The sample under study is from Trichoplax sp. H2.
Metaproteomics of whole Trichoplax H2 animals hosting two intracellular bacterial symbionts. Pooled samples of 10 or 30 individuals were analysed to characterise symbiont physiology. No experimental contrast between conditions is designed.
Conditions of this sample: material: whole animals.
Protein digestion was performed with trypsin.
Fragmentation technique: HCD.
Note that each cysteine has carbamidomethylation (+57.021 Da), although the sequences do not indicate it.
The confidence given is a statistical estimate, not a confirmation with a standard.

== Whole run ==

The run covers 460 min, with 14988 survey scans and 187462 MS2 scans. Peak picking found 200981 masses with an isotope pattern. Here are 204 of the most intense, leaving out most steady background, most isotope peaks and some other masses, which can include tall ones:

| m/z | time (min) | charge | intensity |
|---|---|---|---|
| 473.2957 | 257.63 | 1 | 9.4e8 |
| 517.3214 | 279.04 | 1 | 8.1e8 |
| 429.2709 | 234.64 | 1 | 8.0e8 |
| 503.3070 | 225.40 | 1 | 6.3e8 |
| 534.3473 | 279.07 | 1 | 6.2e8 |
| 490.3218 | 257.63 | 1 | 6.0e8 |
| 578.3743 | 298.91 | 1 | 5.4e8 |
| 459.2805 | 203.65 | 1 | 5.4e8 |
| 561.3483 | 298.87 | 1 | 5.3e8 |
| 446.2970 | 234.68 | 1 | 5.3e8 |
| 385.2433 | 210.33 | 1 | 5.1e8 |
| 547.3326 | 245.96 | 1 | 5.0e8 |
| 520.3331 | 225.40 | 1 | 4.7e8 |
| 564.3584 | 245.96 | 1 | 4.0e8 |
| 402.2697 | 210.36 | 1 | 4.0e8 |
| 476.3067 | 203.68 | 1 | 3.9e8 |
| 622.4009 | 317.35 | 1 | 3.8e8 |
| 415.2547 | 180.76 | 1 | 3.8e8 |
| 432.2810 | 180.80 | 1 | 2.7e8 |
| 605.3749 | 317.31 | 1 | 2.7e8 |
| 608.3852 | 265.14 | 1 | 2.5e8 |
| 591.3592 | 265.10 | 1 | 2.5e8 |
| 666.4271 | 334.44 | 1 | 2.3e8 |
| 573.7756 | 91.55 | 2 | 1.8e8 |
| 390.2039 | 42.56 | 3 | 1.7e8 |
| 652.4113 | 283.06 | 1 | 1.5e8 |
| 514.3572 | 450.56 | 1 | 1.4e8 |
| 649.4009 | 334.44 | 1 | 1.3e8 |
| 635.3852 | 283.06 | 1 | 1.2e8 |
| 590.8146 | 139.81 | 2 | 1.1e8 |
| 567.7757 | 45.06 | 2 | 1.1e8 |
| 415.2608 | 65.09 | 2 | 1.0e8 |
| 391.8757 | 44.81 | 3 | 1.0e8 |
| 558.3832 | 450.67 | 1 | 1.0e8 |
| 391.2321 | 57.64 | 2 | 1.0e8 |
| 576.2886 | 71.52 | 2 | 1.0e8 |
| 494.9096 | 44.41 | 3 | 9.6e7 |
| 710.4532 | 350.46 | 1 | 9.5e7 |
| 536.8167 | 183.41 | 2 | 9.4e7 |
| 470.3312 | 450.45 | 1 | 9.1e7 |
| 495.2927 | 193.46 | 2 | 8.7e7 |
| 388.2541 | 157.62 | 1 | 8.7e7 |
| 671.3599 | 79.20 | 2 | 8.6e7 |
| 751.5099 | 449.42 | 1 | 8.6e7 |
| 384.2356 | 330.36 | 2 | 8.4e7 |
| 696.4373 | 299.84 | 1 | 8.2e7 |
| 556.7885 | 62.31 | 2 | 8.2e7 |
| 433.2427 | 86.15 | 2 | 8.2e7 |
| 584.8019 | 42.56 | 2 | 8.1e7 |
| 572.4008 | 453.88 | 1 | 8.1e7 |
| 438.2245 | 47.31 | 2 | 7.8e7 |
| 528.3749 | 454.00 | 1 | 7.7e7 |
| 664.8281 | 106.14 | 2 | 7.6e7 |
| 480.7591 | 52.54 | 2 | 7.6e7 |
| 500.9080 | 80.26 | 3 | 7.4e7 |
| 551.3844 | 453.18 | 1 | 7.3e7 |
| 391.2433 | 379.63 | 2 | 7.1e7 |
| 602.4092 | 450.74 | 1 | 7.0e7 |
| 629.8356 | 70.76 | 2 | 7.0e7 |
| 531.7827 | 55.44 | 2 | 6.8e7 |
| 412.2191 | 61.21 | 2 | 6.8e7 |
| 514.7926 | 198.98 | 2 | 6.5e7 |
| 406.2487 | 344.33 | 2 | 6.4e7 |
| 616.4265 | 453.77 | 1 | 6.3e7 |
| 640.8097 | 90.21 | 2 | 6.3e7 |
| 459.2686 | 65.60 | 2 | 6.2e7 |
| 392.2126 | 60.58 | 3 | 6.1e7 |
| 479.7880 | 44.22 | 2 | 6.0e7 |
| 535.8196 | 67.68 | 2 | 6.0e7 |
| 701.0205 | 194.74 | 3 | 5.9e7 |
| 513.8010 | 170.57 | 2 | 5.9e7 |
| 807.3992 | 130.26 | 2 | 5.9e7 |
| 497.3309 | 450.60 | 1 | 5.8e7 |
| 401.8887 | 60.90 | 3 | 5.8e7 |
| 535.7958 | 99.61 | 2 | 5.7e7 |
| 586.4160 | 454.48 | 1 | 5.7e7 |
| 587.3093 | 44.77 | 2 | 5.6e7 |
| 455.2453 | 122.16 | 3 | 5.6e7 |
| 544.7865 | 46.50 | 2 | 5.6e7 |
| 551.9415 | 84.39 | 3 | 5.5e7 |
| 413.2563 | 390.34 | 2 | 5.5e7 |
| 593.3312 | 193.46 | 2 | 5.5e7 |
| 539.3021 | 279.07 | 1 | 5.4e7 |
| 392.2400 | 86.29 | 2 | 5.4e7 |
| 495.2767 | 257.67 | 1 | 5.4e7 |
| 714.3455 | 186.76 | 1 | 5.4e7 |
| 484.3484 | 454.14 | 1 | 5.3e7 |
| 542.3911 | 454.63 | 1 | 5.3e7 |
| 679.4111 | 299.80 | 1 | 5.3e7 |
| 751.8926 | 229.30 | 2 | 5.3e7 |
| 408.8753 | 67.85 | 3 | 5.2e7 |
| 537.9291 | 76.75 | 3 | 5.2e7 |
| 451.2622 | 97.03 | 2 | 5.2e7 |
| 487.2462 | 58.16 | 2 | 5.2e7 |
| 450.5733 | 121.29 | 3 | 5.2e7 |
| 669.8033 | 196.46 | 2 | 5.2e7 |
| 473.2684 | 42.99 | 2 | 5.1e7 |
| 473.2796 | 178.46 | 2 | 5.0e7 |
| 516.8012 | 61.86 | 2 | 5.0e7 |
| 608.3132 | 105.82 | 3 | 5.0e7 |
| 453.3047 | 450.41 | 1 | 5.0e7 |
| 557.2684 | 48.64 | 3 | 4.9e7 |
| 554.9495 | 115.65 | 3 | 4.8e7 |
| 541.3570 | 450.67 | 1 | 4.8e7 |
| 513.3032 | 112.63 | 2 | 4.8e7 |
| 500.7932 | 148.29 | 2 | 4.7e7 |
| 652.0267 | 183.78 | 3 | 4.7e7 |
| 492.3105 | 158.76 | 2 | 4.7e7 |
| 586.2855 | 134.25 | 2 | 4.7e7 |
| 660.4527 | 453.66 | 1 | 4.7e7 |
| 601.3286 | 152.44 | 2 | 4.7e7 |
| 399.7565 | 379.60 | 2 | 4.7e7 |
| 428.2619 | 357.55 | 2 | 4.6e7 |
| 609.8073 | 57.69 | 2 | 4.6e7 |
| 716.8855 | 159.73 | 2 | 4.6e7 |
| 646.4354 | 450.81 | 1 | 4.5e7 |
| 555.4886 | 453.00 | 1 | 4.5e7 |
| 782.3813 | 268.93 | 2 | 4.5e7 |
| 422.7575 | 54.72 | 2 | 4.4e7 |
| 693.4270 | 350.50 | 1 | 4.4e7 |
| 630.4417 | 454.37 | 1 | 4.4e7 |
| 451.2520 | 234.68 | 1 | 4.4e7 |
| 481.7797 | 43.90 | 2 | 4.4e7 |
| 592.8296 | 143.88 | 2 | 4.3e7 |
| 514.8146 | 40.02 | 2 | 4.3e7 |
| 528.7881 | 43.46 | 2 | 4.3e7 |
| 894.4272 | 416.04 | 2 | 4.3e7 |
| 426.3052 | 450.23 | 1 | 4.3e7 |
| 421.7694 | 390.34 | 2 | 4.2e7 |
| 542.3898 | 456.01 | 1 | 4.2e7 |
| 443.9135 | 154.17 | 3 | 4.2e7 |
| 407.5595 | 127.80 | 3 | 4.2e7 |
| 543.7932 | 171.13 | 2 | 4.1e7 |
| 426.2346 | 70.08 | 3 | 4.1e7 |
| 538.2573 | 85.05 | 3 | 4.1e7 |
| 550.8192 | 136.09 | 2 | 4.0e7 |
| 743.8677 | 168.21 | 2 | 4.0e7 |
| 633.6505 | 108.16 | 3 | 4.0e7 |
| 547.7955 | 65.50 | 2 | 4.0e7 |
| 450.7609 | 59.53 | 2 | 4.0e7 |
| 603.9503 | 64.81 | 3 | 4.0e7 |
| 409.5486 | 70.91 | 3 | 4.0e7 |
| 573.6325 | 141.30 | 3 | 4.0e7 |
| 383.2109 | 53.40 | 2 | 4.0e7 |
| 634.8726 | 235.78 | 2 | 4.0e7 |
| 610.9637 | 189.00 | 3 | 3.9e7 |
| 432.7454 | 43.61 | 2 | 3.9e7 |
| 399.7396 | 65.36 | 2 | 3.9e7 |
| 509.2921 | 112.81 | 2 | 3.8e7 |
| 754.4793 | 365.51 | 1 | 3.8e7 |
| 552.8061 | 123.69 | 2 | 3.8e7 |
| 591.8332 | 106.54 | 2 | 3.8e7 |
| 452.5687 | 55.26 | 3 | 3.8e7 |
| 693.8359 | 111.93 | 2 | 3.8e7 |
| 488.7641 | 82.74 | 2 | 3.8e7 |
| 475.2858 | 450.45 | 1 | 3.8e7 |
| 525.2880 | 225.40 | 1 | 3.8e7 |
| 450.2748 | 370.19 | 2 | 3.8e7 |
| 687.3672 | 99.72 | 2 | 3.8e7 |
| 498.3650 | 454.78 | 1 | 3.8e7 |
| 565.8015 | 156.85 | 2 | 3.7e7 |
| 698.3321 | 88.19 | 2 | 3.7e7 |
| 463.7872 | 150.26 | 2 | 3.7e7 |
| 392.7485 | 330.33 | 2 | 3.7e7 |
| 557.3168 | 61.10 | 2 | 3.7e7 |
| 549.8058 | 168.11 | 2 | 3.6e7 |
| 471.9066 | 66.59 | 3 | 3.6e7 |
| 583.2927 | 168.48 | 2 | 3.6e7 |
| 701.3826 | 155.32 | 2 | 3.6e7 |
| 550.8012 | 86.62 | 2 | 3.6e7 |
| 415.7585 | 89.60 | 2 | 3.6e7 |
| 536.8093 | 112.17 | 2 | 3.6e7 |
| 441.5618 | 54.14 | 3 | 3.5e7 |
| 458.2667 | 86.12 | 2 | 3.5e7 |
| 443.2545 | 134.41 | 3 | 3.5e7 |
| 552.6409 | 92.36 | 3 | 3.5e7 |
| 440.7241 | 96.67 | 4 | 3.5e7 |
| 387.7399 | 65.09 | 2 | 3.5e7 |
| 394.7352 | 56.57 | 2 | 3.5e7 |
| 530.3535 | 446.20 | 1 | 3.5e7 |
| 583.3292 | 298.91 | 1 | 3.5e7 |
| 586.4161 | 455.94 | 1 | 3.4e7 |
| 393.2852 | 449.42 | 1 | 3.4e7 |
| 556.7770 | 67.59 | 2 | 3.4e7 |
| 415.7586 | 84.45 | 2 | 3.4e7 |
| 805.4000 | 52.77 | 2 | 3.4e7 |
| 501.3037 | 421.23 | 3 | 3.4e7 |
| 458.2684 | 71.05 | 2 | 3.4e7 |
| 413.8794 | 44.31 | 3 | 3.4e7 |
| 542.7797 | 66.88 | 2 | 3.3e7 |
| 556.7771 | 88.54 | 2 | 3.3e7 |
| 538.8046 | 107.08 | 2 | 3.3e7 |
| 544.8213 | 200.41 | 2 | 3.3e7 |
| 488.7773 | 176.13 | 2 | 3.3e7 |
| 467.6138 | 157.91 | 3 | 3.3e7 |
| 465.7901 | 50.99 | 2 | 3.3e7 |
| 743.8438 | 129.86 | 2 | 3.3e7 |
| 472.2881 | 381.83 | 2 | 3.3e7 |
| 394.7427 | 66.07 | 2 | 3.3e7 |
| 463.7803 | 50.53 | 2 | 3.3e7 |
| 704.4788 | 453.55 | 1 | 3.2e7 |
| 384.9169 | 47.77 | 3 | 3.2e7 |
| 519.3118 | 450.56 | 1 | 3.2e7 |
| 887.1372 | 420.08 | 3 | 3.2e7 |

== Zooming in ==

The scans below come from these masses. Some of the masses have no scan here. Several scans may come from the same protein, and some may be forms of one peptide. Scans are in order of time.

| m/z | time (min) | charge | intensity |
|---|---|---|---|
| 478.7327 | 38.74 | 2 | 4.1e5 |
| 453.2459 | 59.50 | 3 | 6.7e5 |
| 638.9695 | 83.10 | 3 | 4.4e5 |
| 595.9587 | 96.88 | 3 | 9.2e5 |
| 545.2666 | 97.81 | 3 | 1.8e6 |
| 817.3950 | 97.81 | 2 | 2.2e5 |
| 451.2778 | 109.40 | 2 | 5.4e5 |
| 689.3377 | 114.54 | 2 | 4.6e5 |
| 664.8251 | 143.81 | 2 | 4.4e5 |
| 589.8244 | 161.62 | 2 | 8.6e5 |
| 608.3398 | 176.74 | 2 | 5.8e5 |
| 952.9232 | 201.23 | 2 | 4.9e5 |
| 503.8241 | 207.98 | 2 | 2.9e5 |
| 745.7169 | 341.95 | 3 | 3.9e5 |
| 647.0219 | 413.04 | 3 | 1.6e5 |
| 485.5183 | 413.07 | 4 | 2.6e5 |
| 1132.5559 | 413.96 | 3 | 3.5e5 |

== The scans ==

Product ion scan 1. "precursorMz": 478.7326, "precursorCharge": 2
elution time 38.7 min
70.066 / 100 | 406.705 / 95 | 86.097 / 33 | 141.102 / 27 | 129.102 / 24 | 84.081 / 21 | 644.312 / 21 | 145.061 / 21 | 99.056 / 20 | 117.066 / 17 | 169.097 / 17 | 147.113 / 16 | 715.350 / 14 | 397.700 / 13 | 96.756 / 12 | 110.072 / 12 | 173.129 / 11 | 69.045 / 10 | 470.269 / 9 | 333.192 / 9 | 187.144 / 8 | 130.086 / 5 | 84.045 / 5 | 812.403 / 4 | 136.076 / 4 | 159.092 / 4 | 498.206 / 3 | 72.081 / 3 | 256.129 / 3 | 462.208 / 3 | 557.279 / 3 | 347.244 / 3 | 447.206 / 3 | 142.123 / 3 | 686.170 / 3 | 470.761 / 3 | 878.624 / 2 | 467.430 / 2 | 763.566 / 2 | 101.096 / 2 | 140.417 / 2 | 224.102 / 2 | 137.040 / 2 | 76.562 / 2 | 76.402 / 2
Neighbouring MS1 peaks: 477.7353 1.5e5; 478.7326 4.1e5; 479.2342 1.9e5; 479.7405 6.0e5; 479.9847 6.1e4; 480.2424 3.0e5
Fragment assignments:
147.113,y1
333.192,y2
557.279,y4
644.312,y5
715.350,y6
812.403,y7
406.705,y7^2
145.061,b2
129.102,y1-H2O
130.086,y1-NH3
397.700,y7-H2O^2
224.102,b3-H2O
117.066,a2
141.102,internal-PA-CO
169.097,internal-PA
256.129,internal-SPA
498.206,internal-SSHW
70.066,imm P
84.081,imm K-NH3
110.072,imm H
159.092,imm W
Assignment: GSPASSHWK (confidence 99%)

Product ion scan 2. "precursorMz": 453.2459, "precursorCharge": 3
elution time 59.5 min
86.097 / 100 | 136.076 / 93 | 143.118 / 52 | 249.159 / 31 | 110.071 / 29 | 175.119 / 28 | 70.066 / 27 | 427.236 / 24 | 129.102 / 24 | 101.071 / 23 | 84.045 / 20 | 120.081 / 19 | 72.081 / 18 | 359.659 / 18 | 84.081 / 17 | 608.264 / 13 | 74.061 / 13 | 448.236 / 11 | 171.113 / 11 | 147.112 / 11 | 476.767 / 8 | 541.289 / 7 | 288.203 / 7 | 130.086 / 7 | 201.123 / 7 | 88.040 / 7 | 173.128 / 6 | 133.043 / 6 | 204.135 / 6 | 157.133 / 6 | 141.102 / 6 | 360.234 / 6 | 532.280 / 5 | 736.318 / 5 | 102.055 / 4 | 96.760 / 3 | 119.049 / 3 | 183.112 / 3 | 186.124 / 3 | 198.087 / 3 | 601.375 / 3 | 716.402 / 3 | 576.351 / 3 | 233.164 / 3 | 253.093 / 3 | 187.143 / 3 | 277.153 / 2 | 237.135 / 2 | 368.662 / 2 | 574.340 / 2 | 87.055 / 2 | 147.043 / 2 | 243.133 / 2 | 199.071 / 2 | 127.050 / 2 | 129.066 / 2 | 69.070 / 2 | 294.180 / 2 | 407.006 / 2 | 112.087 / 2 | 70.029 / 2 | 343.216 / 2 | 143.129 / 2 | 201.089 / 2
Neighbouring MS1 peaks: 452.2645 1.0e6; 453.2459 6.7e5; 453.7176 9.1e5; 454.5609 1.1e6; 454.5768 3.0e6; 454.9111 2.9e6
Fragment assignments:
175.119,y1
360.234,y3
601.375,y5
716.402,y6
427.236,y7^2
476.767,y8^2
541.289,y9^2
277.153,b2
532.280,y9-H2O^2
249.159,a2
143.118,internal-IG-CO
171.113,internal-IG
186.124,internal-GK
237.135,internal-VH
243.133,internal-LE
253.093,internal-HD
72.081,imm V
84.045,imm E-H2O
84.081,imm K-NH3
86.097,imm L/I
88.040,imm D
101.071,imm Q
102.055,imm E
110.071,imm H
112.087,imm R-NH3
136.076,imm Y
Assignment: YLEVHDQIGKR (confidence 99%)

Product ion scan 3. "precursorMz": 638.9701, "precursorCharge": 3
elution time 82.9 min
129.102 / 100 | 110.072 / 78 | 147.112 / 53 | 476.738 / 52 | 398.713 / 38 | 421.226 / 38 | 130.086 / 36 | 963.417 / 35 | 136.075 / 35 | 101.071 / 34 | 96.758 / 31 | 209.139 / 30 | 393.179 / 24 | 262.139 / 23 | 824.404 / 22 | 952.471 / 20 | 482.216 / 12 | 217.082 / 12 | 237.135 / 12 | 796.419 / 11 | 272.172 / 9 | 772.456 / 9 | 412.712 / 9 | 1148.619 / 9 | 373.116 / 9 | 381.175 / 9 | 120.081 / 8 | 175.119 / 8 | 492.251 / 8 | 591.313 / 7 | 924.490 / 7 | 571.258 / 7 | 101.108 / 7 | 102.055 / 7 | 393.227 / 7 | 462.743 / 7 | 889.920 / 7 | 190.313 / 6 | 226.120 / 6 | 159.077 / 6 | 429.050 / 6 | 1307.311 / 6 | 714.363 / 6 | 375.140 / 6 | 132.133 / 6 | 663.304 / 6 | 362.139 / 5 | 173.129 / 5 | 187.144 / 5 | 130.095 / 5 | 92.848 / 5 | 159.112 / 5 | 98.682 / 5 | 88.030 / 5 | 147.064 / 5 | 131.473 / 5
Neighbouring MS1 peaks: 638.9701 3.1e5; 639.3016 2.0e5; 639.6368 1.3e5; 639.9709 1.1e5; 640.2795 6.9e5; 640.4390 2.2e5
Fragment assignments:
147.112,y1
262.139,y2
393.179,y3
492.251,y4
591.313,y5
963.417,y8
482.216,y8^2
237.135,b2
824.404,b8
412.712,b8^2
952.471,b9
476.738,b9^2
129.102,y1-H2O
130.086,y1-NH3
209.139,a2
796.419,a8
226.120,internal-QP
373.116,internal-PDC
101.071,imm Q
101.108,imm K
110.072,imm H
136.075,imm Y
Assignment: HVRPGGGYQPDCVVMDK (confidence 99%)

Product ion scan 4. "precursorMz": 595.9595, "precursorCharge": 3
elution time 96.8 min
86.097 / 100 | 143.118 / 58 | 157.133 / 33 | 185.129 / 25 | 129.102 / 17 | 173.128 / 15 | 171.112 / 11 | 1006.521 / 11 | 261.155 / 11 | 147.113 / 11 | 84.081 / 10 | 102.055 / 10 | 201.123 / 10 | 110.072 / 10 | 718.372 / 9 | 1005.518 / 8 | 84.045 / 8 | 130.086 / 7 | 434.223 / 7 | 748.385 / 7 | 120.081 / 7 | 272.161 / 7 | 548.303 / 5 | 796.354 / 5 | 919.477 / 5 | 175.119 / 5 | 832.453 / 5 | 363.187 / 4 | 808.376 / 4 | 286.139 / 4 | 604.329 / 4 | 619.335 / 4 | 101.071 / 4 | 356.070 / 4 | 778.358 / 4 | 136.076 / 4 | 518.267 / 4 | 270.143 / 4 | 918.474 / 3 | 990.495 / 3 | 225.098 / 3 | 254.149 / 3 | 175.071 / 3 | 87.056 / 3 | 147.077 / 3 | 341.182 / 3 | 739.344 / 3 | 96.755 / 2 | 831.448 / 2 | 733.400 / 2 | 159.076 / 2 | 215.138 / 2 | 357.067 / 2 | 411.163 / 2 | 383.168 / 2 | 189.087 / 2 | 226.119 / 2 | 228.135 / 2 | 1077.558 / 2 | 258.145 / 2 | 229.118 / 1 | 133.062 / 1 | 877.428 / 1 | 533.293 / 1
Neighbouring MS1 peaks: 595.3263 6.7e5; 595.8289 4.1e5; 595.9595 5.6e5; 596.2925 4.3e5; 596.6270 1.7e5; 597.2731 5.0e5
Fragment assignments:
147.113,y1
261.155,y2
548.303,y5
619.335,y6
748.385,y7
877.428,y8
990.495,y9
808.376,y15^2
171.112,b2
286.139,b3
796.354,b8
129.102,y1-H2O
130.086,y1-NH3
778.358,b8-H2O
143.118,a2
258.145,a3
147.077,internal-SS-CO
159.076,internal-AS
173.128,internal-SI-CO
175.071,internal-SS
201.123,internal-SI
225.098,internal-SH
228.135,internal-IN
229.118,internal-LD
383.168,internal-ASHS
411.163,internal-DASH
84.045,imm E-H2O
84.081,imm K-NH3
86.097,imm L/I
87.056,imm N
101.071,imm Q
102.055,imm E
110.072,imm H
Assignment: GLDASHSQIEEASSINK (confidence 99%)

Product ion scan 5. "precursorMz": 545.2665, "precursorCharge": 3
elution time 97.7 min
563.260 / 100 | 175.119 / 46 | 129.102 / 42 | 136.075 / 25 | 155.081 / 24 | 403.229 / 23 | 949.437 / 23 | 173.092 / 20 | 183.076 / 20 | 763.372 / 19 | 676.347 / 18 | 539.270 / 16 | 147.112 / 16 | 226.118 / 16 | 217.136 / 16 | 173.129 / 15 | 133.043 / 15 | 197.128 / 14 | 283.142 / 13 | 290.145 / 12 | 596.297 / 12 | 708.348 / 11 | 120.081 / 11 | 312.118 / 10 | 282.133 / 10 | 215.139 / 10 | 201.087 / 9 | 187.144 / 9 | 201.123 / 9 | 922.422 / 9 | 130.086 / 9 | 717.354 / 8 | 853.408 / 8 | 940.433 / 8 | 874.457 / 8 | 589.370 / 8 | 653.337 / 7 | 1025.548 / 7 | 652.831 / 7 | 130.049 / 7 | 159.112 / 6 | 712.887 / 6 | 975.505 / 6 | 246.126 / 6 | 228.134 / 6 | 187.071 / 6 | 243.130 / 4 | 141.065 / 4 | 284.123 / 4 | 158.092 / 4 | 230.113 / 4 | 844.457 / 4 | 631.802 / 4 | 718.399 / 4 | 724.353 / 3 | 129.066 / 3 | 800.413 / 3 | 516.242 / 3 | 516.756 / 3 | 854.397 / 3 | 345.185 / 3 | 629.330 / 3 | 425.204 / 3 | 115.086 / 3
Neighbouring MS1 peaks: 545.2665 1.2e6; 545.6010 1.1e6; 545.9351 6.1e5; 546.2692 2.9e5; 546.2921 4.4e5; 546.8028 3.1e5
Fragment assignments:
175.119,y1
290.145,y2
403.229,y3
563.260,y4
282.133,y4^2
676.347,y5
763.372,y6
949.437,y8
539.270,y9^2
596.297,y10^2
652.831,y11^2
717.354,y12^2
201.087,b2
158.092,y1-NH3
708.348,y12-H2O^2
183.076,b2-H2O
312.118,b3-H2O
425.204,b4-H2O
853.408,b8-H2O
940.433,b9-H2O
173.092,a2
173.129,internal-SI-CO
187.071,internal-GE
201.123,internal-SI
228.134,internal-LN
133.043,imm C(cam)
653.337,y11^2 isotope
Assignment: EAELNKGESICIDR (confidence 99%)

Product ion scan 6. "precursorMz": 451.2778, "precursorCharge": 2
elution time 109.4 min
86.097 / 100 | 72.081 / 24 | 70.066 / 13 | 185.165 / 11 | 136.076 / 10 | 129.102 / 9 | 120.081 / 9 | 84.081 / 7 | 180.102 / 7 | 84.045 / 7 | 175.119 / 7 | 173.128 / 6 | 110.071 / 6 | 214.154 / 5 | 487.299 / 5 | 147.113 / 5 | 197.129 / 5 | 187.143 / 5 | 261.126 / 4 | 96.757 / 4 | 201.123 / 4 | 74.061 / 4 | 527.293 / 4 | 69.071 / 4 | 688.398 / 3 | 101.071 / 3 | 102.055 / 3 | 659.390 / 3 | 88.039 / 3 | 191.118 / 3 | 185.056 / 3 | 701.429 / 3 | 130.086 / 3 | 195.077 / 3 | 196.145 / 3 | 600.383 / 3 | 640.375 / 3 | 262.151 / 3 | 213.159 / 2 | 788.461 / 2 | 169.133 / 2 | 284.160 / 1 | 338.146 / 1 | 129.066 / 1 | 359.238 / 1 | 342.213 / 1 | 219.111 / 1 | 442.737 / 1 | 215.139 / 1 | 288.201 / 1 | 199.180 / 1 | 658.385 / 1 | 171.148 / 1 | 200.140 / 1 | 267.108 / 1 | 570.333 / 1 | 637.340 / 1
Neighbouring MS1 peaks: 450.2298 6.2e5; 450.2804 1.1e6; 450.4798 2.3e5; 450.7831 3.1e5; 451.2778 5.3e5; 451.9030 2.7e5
Fragment assignments:
175.119,y1
359.238,y3
487.299,y4
600.383,y5
701.429,y6
788.461,y7
201.123,b2
342.213,y3-NH3
284.160,b3-H2O
173.128,a2
187.143,internal-TL-CO
197.129,internal-TL-H2O
215.139,internal-TL
74.061,imm T
84.045,imm Q-NH3
86.097,imm L/I
101.071,imm Q
Assignment: ISTLQLAR (confidence 99%)

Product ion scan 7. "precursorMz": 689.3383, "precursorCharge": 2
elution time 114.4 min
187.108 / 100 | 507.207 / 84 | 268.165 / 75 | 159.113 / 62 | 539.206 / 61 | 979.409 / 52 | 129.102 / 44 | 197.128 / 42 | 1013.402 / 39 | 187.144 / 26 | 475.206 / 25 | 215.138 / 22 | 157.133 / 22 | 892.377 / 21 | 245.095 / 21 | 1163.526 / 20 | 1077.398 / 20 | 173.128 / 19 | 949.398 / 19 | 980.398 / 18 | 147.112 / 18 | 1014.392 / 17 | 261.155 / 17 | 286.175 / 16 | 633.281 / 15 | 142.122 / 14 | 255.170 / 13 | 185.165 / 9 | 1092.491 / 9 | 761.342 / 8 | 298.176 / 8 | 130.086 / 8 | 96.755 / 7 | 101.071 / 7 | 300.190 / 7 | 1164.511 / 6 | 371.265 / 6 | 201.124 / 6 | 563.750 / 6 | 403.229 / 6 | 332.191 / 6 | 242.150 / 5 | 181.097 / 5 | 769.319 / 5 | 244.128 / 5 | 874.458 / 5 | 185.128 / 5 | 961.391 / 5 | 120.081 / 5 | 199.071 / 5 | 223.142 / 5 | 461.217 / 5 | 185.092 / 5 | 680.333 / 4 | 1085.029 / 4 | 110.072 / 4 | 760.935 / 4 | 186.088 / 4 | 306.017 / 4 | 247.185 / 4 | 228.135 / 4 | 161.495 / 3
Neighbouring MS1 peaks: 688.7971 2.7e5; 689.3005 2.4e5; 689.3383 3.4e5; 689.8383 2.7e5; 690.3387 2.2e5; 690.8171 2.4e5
Fragment assignments:
147.112,y1
261.155,y2
332.191,y3
403.229,y4
633.281,y6
761.342,y7
892.377,y8
979.409,y9
1092.491,y10
1163.526,y11
215.138,b2
286.175,b3
129.102,y1-H2O
130.086,y1-NH3
244.128,y2-NH3
961.391,y9-H2O
197.128,b2-H2O
268.165,b3-H2O
187.144,a2
680.333,p-H2O^2
101.071,imm Q
Assignment: LTALSMQDDAANK (confidence 99%)

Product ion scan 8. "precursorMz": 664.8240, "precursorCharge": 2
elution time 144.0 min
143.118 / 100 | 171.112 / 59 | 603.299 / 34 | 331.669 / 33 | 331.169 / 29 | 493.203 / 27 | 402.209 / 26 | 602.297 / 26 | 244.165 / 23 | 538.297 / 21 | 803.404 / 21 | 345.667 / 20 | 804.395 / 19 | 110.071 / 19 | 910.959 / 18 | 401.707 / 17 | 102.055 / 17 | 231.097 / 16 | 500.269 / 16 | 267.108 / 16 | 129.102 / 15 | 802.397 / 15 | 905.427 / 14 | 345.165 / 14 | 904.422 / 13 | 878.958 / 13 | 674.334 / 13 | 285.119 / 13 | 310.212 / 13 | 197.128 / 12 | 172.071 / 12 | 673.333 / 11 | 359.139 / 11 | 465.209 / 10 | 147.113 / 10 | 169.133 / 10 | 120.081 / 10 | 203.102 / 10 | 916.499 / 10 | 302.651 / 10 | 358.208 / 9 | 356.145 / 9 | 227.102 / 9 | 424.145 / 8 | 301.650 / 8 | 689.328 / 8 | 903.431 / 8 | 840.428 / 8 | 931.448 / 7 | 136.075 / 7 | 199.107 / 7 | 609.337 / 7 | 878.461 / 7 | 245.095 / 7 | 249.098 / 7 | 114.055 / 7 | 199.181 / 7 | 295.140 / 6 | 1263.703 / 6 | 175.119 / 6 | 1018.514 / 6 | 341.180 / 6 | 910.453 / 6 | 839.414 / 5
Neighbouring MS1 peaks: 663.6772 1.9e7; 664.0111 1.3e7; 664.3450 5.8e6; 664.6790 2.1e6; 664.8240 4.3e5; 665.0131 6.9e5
Fragment assignments:
147.113,y1
931.448,y8
114.055,b1
285.119,b3
129.102,y1-H2O
267.108,b3-H2O
102.055,imm E
Assignment: (+42.01)-AGNINNLDEQAK (confidence 90%)

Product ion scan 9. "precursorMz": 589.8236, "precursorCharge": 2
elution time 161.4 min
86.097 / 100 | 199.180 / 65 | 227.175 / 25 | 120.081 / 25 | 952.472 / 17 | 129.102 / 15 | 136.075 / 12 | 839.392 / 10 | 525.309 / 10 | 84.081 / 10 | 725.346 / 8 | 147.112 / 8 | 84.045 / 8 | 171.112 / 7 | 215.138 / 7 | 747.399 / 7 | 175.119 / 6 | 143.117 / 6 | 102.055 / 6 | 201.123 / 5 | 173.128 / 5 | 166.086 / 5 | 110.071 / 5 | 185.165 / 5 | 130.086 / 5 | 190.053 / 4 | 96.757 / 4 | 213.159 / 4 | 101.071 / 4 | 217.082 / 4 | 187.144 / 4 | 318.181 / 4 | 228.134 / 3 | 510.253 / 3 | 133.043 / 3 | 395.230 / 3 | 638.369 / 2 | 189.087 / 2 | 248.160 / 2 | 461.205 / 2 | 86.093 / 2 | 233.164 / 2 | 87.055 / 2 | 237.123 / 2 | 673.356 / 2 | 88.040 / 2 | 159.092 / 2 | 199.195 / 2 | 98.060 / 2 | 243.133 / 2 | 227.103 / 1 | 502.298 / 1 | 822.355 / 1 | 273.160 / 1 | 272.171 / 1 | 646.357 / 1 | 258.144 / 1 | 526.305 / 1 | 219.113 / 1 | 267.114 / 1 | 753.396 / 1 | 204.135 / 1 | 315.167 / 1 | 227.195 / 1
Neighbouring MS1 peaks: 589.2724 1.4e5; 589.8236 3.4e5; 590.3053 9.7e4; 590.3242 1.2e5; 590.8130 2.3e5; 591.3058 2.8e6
Fragment assignments:
147.112,y1
248.160,y2
395.230,y3
510.253,y4
725.346,y6
839.392,y7
952.472,y8
227.175,b2
129.102,y1-H2O
130.086,y1-NH3
822.355,y7-NH3
199.180,a2
228.134,internal-LN
315.167,internal-LNS
84.045,imm Q-NH3
84.081,imm K-NH3
86.097,imm L/I
87.055,imm N
88.040,imm D
101.071,imm Q
120.081,imm F
Assignment: LILNSQDFTK (confidence 99%)

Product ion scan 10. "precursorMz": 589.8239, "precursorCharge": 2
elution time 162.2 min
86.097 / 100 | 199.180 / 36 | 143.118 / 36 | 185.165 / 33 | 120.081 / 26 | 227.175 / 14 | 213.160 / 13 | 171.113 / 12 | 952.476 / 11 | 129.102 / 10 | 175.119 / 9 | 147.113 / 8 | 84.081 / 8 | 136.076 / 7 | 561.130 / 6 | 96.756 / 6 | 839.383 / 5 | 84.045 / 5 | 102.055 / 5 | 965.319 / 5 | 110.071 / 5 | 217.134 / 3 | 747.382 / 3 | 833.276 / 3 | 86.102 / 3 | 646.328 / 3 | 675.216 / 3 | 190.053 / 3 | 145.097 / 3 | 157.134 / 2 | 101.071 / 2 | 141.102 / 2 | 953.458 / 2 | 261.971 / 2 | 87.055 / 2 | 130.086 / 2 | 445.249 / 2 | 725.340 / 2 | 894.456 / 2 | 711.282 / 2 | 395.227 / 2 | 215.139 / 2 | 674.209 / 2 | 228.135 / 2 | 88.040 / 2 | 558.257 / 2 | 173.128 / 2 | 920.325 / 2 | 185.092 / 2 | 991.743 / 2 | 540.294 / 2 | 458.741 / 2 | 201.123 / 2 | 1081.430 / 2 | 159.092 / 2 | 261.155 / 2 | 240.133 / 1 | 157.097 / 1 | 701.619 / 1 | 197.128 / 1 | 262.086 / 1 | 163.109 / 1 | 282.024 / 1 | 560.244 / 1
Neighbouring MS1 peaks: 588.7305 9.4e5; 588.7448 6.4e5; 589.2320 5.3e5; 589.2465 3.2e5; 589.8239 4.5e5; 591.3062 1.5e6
Same precursor as scan 9. Recurring here: that scan's b2, y1, y3, y6, y7 and y8.
Fragment assignments:
147.113,y1
395.227,y3
725.340,y6
839.383,y7
952.476,y8
227.175,b2
129.102,y1-H2O
130.086,y1-NH3
199.180,a2
228.135,internal-LN
84.045,imm Q-NH3
84.081,imm K-NH3
86.097,imm L/I
87.055,imm N
88.040,imm D
101.071,imm Q
120.081,imm F
Assignment: LILNSQDFTK (confidence 98%)

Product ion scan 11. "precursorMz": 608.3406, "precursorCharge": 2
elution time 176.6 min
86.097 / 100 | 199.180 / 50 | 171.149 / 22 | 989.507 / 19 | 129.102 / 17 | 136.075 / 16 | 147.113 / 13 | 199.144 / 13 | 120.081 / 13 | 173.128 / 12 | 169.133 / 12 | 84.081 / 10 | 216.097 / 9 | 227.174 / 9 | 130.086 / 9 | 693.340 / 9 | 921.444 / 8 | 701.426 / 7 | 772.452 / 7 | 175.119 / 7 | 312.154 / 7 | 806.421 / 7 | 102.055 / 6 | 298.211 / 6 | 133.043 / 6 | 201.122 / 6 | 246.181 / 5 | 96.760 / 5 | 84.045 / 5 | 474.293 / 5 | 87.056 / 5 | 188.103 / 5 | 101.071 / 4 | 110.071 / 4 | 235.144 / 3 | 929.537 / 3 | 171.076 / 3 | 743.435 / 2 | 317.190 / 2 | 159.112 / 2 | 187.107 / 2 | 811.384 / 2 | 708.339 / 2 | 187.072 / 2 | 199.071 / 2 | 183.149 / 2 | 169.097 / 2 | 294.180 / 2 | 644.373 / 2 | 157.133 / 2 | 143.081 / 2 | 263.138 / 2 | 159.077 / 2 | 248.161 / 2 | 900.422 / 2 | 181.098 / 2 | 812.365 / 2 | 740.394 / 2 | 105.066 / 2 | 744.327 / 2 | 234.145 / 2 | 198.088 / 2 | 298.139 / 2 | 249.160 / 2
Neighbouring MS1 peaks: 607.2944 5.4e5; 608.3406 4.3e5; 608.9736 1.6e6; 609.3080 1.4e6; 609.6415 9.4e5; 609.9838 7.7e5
Fragment assignments:
147.113,y1
246.181,y2
474.293,y4
772.452,y7
989.507,y9
227.174,b2
129.102,y1-H2O
130.086,y1-NH3
199.180,a2
84.045,imm Q-NH3
84.081,imm K-NH3
86.097,imm L/I
101.071,imm Q
133.043,imm C(cam)
Assignment: LIGCGQIDIVK (confidence 99%)
Further peaks fit a co-eluting peptide: VVVYSCPVDISQTETK, charge 3, m/z 608.97; its peaks: b2 199.144, y2 248.161, b3 298.211, y6 693.340, b6 708.339, y7 806.421

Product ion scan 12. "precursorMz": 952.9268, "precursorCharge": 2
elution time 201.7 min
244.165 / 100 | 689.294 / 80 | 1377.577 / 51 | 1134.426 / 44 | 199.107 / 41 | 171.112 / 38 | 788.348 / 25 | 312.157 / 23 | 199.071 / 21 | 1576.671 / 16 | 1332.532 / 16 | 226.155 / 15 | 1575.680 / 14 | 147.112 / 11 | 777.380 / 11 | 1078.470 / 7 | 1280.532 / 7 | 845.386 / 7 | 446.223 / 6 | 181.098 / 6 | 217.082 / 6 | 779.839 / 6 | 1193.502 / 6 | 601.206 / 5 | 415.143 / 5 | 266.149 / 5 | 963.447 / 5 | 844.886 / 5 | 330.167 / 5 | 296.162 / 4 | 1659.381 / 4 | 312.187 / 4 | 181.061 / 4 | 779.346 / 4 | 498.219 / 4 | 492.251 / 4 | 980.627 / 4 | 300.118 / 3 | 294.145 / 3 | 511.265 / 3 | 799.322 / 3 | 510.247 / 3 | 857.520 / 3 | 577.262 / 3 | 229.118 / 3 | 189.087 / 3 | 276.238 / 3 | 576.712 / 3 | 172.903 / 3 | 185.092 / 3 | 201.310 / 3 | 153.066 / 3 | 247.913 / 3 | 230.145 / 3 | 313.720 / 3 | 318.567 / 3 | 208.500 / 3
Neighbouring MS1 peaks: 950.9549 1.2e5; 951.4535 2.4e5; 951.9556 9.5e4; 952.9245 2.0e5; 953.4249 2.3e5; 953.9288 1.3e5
Fragment assignments:
147.112,y1
244.165,y2
446.223,y4
577.262,y5
777.380,y7
963.447,y9
1078.470,y10
1193.502,y11
1280.532,y12
1377.577,y13
689.294,y13^2
1575.680,y15
788.348,y15^2
844.886,y16^2
217.082,b2
330.167,b3
226.155,y2-H2O
779.346,y15-H2O^2
779.839,y15-NH3^2
199.071,b2-H2O
312.157,b3-H2O
189.087,a2
171.112,internal-PT-CO
181.098,internal-PT-H2O
185.092,internal-PS
199.107,internal-PT
296.162,internal-PTP
300.118,internal-PSD
415.143,internal-PSDD
498.219,internal-PTPSD
601.206,internal-PSDDAD
845.386,y16^2 isotope
1576.671,y15 isotope
Assignment: ESLPTPSDDADSLMSDPK (confidence 99%)

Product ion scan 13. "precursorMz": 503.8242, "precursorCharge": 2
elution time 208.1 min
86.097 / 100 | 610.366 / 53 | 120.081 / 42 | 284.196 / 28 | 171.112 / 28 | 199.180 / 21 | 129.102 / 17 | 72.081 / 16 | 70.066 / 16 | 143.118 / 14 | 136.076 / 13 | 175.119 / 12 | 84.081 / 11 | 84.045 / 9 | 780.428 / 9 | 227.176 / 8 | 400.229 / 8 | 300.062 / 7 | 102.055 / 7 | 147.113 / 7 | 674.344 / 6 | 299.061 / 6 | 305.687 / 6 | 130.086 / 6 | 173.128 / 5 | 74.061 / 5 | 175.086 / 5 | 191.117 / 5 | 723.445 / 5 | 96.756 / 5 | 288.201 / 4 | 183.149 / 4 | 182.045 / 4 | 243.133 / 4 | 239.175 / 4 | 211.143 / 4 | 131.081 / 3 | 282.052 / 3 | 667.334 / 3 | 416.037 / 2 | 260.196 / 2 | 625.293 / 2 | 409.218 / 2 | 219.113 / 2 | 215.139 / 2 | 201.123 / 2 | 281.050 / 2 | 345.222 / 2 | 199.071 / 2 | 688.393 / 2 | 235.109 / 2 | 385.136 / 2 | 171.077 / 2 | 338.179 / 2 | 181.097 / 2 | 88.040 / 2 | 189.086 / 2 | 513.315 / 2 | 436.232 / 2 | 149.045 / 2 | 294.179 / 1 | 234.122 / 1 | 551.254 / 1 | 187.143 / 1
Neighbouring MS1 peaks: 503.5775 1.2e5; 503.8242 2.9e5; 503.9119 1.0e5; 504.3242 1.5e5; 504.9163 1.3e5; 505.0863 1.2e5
Fragment assignments:
175.119,y1
400.229,y4
513.315,y5
610.366,y6
305.687,y6^2
723.445,y7
171.112,b2
284.196,b3
143.118,a2
183.149,internal-LP-CO
199.180,internal-LL-CO
211.143,internal-LP
227.176,internal-LL
70.066,imm P
72.081,imm V
86.097,imm L/I
Assignment: AVLLPLPAGR (confidence 99%)

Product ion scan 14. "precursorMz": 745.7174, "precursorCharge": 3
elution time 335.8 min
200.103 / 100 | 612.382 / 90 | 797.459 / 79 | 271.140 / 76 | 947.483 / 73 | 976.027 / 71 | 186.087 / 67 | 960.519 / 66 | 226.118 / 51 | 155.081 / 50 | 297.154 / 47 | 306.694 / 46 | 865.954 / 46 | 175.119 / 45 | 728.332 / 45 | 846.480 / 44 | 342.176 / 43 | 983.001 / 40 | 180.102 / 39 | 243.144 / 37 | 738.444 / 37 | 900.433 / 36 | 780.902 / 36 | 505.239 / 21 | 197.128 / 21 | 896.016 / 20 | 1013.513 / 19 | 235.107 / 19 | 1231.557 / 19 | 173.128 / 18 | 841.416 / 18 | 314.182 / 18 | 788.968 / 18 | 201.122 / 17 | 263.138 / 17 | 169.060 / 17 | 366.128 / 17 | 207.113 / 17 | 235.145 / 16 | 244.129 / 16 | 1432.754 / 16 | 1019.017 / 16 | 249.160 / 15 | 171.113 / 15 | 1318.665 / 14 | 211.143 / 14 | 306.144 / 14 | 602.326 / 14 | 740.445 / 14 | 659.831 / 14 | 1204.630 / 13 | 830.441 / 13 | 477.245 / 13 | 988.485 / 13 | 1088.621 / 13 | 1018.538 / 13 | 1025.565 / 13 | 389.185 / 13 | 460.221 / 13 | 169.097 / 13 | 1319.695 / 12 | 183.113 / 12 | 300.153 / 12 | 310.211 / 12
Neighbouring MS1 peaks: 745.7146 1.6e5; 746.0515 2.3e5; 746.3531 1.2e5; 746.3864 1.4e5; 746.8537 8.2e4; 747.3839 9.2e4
Fragment assignments:
175.119,y1
900.433,y8
1013.513,y9
263.138,b2
1432.754,b13
460.221,y4-H2O
1318.665,b12-NH3
235.145,a2
Assignment: VYVYNVGENLALPLPDESSR (confidence 65%)

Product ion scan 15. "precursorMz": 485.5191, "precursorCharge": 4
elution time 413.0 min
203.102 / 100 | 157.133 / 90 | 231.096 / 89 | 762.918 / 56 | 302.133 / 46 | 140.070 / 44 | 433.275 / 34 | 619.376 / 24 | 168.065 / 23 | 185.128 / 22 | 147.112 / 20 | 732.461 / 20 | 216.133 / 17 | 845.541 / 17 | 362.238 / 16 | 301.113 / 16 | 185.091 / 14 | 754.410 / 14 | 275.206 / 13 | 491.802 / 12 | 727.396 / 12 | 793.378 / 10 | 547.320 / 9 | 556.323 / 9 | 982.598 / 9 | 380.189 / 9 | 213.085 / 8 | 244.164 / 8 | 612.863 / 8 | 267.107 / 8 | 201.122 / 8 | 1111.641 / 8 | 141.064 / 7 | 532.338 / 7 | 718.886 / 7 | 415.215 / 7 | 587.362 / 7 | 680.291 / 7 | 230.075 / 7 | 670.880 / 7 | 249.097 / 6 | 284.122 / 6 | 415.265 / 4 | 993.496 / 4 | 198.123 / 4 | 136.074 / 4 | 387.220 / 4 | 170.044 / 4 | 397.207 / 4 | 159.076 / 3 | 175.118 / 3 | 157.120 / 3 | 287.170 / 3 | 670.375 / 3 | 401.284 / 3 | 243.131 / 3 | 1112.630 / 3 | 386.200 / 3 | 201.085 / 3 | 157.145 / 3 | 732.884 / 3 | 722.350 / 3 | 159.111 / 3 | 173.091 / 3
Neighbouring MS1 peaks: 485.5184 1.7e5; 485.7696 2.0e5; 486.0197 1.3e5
Fragment assignments:
147.112,y1
275.206,y2
362.238,y3
433.275,y4
532.338,y5
619.376,y6
732.461,y7
845.541,y8
982.598,y9
491.802,y9^2
1111.641,y10
556.323,y10^2
612.863,y11^2
670.375,y12^2
727.396,y13^2
762.918,y14^2
231.096,b2
302.133,b3
415.215,b4
415.265,y4-H2O
547.320,y10-H2O^2
718.886,y13-NH3^2
754.410,y14-NH3^2
213.085,b2-H2O
284.122,b3-H2O
397.207,b4-H2O
203.102,a2
387.220,a4
141.064,internal-AS-H2O
157.133,internal-AI-CO
159.076,internal-AS
173.091,internal-EA-CO
185.128,internal-AI
198.123,internal-SK-H2O
201.085,internal-EA
201.122,internal-LS
216.133,internal-SK
230.075,internal-ND
243.131,internal-IE
249.097,internal-EH-H2O
267.107,internal-EH
287.170,internal-ASK
301.113,internal-AND
380.189,internal-IEH
Assignment: TEAIANDIEHLLSVASKK (confidence 99%)

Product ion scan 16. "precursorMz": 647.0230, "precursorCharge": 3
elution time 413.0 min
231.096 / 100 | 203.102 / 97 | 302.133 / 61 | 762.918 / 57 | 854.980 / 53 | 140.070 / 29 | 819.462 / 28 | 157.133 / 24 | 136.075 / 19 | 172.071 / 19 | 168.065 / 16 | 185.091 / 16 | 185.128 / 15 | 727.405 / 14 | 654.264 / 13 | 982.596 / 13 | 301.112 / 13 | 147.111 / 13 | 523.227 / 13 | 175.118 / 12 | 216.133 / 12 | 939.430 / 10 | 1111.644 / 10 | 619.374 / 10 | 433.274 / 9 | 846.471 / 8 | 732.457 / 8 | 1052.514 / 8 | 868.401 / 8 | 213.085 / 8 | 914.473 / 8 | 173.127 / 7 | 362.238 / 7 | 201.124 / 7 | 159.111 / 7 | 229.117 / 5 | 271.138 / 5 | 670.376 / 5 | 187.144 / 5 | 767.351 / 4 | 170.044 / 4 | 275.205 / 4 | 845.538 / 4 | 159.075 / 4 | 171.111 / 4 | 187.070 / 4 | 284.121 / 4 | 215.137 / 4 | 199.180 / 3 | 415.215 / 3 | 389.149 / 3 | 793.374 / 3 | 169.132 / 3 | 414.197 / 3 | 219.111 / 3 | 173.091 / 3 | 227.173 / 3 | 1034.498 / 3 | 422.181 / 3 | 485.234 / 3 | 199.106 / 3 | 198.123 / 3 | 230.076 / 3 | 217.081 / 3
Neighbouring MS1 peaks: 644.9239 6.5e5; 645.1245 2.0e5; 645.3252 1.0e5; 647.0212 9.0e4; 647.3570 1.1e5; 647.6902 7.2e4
The same neutral mass as scan 15, in a different charge state and at about the same time. Recurring here: scan 15's y6, y7, y8, y9, y10, y12^2, y13^2 and y14^2.
Fragment assignments:
147.111,y1
275.205,y2
362.238,y3
433.274,y4
619.374,y6
732.457,y7
845.538,y8
982.596,y9
1111.644,y10
670.376,y12^2
727.405,y13^2
762.918,y14^2
819.462,y15^2
854.980,y16^2
231.096,b2
302.133,b3
415.215,b4
846.471,y16-NH3^2
213.085,b2-H2O
284.121,b3-H2O
939.430,b9-H2O
203.102,a2
157.133,internal-AI-CO
159.075,internal-AS
171.111,internal-VA
173.127,internal-LS-CO
185.128,internal-AI
198.123,internal-SK-H2O
199.180,internal-LL-CO
201.124,internal-LS
216.133,internal-SK
227.173,internal-LL
229.117,internal-DI
230.076,internal-ND
301.112,internal-AND
414.197,internal-IAND
Assignment: TEAIANDIEHLLSVASKK (confidence 99%)

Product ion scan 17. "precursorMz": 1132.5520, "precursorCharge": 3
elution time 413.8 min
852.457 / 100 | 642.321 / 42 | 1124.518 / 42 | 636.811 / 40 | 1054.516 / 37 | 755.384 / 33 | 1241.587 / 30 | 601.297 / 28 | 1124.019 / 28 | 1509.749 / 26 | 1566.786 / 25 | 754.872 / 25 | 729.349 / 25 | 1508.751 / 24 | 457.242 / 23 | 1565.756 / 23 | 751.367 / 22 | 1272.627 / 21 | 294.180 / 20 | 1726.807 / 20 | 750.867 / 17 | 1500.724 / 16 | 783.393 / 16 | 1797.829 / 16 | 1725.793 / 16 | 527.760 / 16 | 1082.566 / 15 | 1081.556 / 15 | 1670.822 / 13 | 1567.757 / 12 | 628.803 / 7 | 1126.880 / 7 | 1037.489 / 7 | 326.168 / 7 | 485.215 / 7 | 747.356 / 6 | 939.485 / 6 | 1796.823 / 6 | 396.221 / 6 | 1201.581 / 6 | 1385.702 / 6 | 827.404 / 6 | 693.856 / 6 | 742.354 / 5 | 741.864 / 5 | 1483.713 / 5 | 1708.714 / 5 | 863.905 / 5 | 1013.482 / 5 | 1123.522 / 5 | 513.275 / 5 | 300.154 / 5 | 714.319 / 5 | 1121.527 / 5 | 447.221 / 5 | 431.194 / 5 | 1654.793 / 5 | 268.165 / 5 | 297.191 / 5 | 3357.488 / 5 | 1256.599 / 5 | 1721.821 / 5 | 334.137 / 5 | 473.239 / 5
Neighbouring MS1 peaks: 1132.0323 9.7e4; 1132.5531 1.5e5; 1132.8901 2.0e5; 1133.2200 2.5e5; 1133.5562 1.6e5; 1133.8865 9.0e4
Fragment assignments:
294.180,y2
457.242,y3
852.457,y7
1081.556,y9
1241.587,y10
1508.751,y13
754.872,y13^2
1565.756,y14
783.393,y14^2
1725.793,y15
1796.823,y16
513.275,b4
642.321,b5
729.349,b6
939.485,b8
1054.516,b9
527.760,b9^2
1201.581,b10
601.297,b10^2
1272.627,b11
636.811,b11^2
1385.702,b12
1500.724,b13
750.867,b13^2
1670.822,b15
1037.489,b9-NH3
1483.713,b13-NH3
741.864,b13-H2O^2
742.354,b13-NH3^2
827.404,b15-NH3^2
1126.880,p-NH3^3
268.165,internal-PGL
300.154,internal-AID
326.168,internal-PLD
334.137,internal-DFA
396.221,internal-QPLG
447.221,internal-LDFA
473.239,internal-PLDF
751.367,b13^2 isotope
1082.566,y9 isotope
1509.749,y13 isotope
1726.807,y15 isotope
Assignment: QRVEESPLDFAIDVACGPGLCTQPLGQYFK (confidence 99%)

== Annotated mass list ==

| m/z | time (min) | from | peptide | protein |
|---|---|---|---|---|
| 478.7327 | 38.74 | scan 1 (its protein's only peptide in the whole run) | GSPASSHWK | Succinate dehydrogenase [ubiquinone] cytochrome b small subunit (B3RU98) (rests on one peptide) |
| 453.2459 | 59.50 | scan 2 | YLEVHDQIGKR | Mitochondrial import inner membrane translocase subunit (B3RJD4) |
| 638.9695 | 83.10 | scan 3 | HVRPGGGYQPDCVVMDK | Glutathione peroxidase (B3RVW7) |
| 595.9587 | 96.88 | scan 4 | GLDASHSQIEEASSINK | Methyltransferase type 11 domain-containing protein (B3SAR5) |
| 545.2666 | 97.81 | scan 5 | EAELNKGESICIDR | Mitochondrial import inner membrane translocase subunit (B3RJD4) |
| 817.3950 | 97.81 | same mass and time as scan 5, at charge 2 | EAELNKGESICIDR | Mitochondrial import inner membrane translocase subunit (B3RJD4) |
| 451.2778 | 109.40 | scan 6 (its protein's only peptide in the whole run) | ISTLQLAR | Large ribosomal subunit protein mL64 (B3S6K9) (rests on one peptide) |
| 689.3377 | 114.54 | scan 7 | LTALSMQDDAANK | Mitochondrial import inner membrane translocase subunit (B3RJD4) |
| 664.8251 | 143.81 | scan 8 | (+42.01)-AGNINNLDEQAK | Mitochondrial import inner membrane translocase subunit (B3RJD4) |
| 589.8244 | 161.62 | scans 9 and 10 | LILNSQDFTK | Uncharacterized protein (B3RPJ2) |
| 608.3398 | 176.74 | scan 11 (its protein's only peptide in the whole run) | LIGCGQIDIVK | non-specific serine/threonine protein kinase (B3RKF8) (rests on one peptide) |
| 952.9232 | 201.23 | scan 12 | ESLPTPSDDADSLMSDPK | Glutathione peroxidase (B3RVW7) |
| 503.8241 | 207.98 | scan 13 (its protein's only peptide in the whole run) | AVLLPLPAGR | Uncharacterized protein (B3RXT0) (rests on one peptide) |
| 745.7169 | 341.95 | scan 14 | VYVYNVGENLALPLPDESSR (uncertain) | Uncharacterized protein (B3RPJ2), if the peptide is right |
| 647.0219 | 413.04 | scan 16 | TEAIANDIEHLLSVASKK | Glutathione peroxidase (B3RVW7) |
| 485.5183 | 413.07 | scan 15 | TEAIANDIEHLLSVASKK | Glutathione peroxidase (B3RVW7) |
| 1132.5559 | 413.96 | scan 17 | QRVEESPLDFAIDVACGPGLCTQPLGQYFK | Methyltransferase type 11 domain-containing protein (B3SAR5) |

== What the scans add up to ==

- Scans 2, 5, 7 and 8: 4 peptides of Mitochondrial import inner membrane translocase subunit (TRIADDRAFT_18962, B3RJD4, Trichoplax adhaerens). These scans cover residues 2-13, 47-60 and 65-88 of its 90 residues.
- Scans 3, 12, 15 and 16: 3 peptides of Glutathione peroxidase (TRIADDRAFT_63884, B3RVW7, Trichoplax adhaerens). These scans cover residues 54-70, 87-104 and 141-158 of its 161 residues.
- Scans 4 and 17: 2 peptides of Methyltransferase type 11 domain-containing protein (TRIADDRAFT_61353, B3SAR5, Trichoplax adhaerens). These scans cover residues 38-67 and 71-87 of its 265 residues.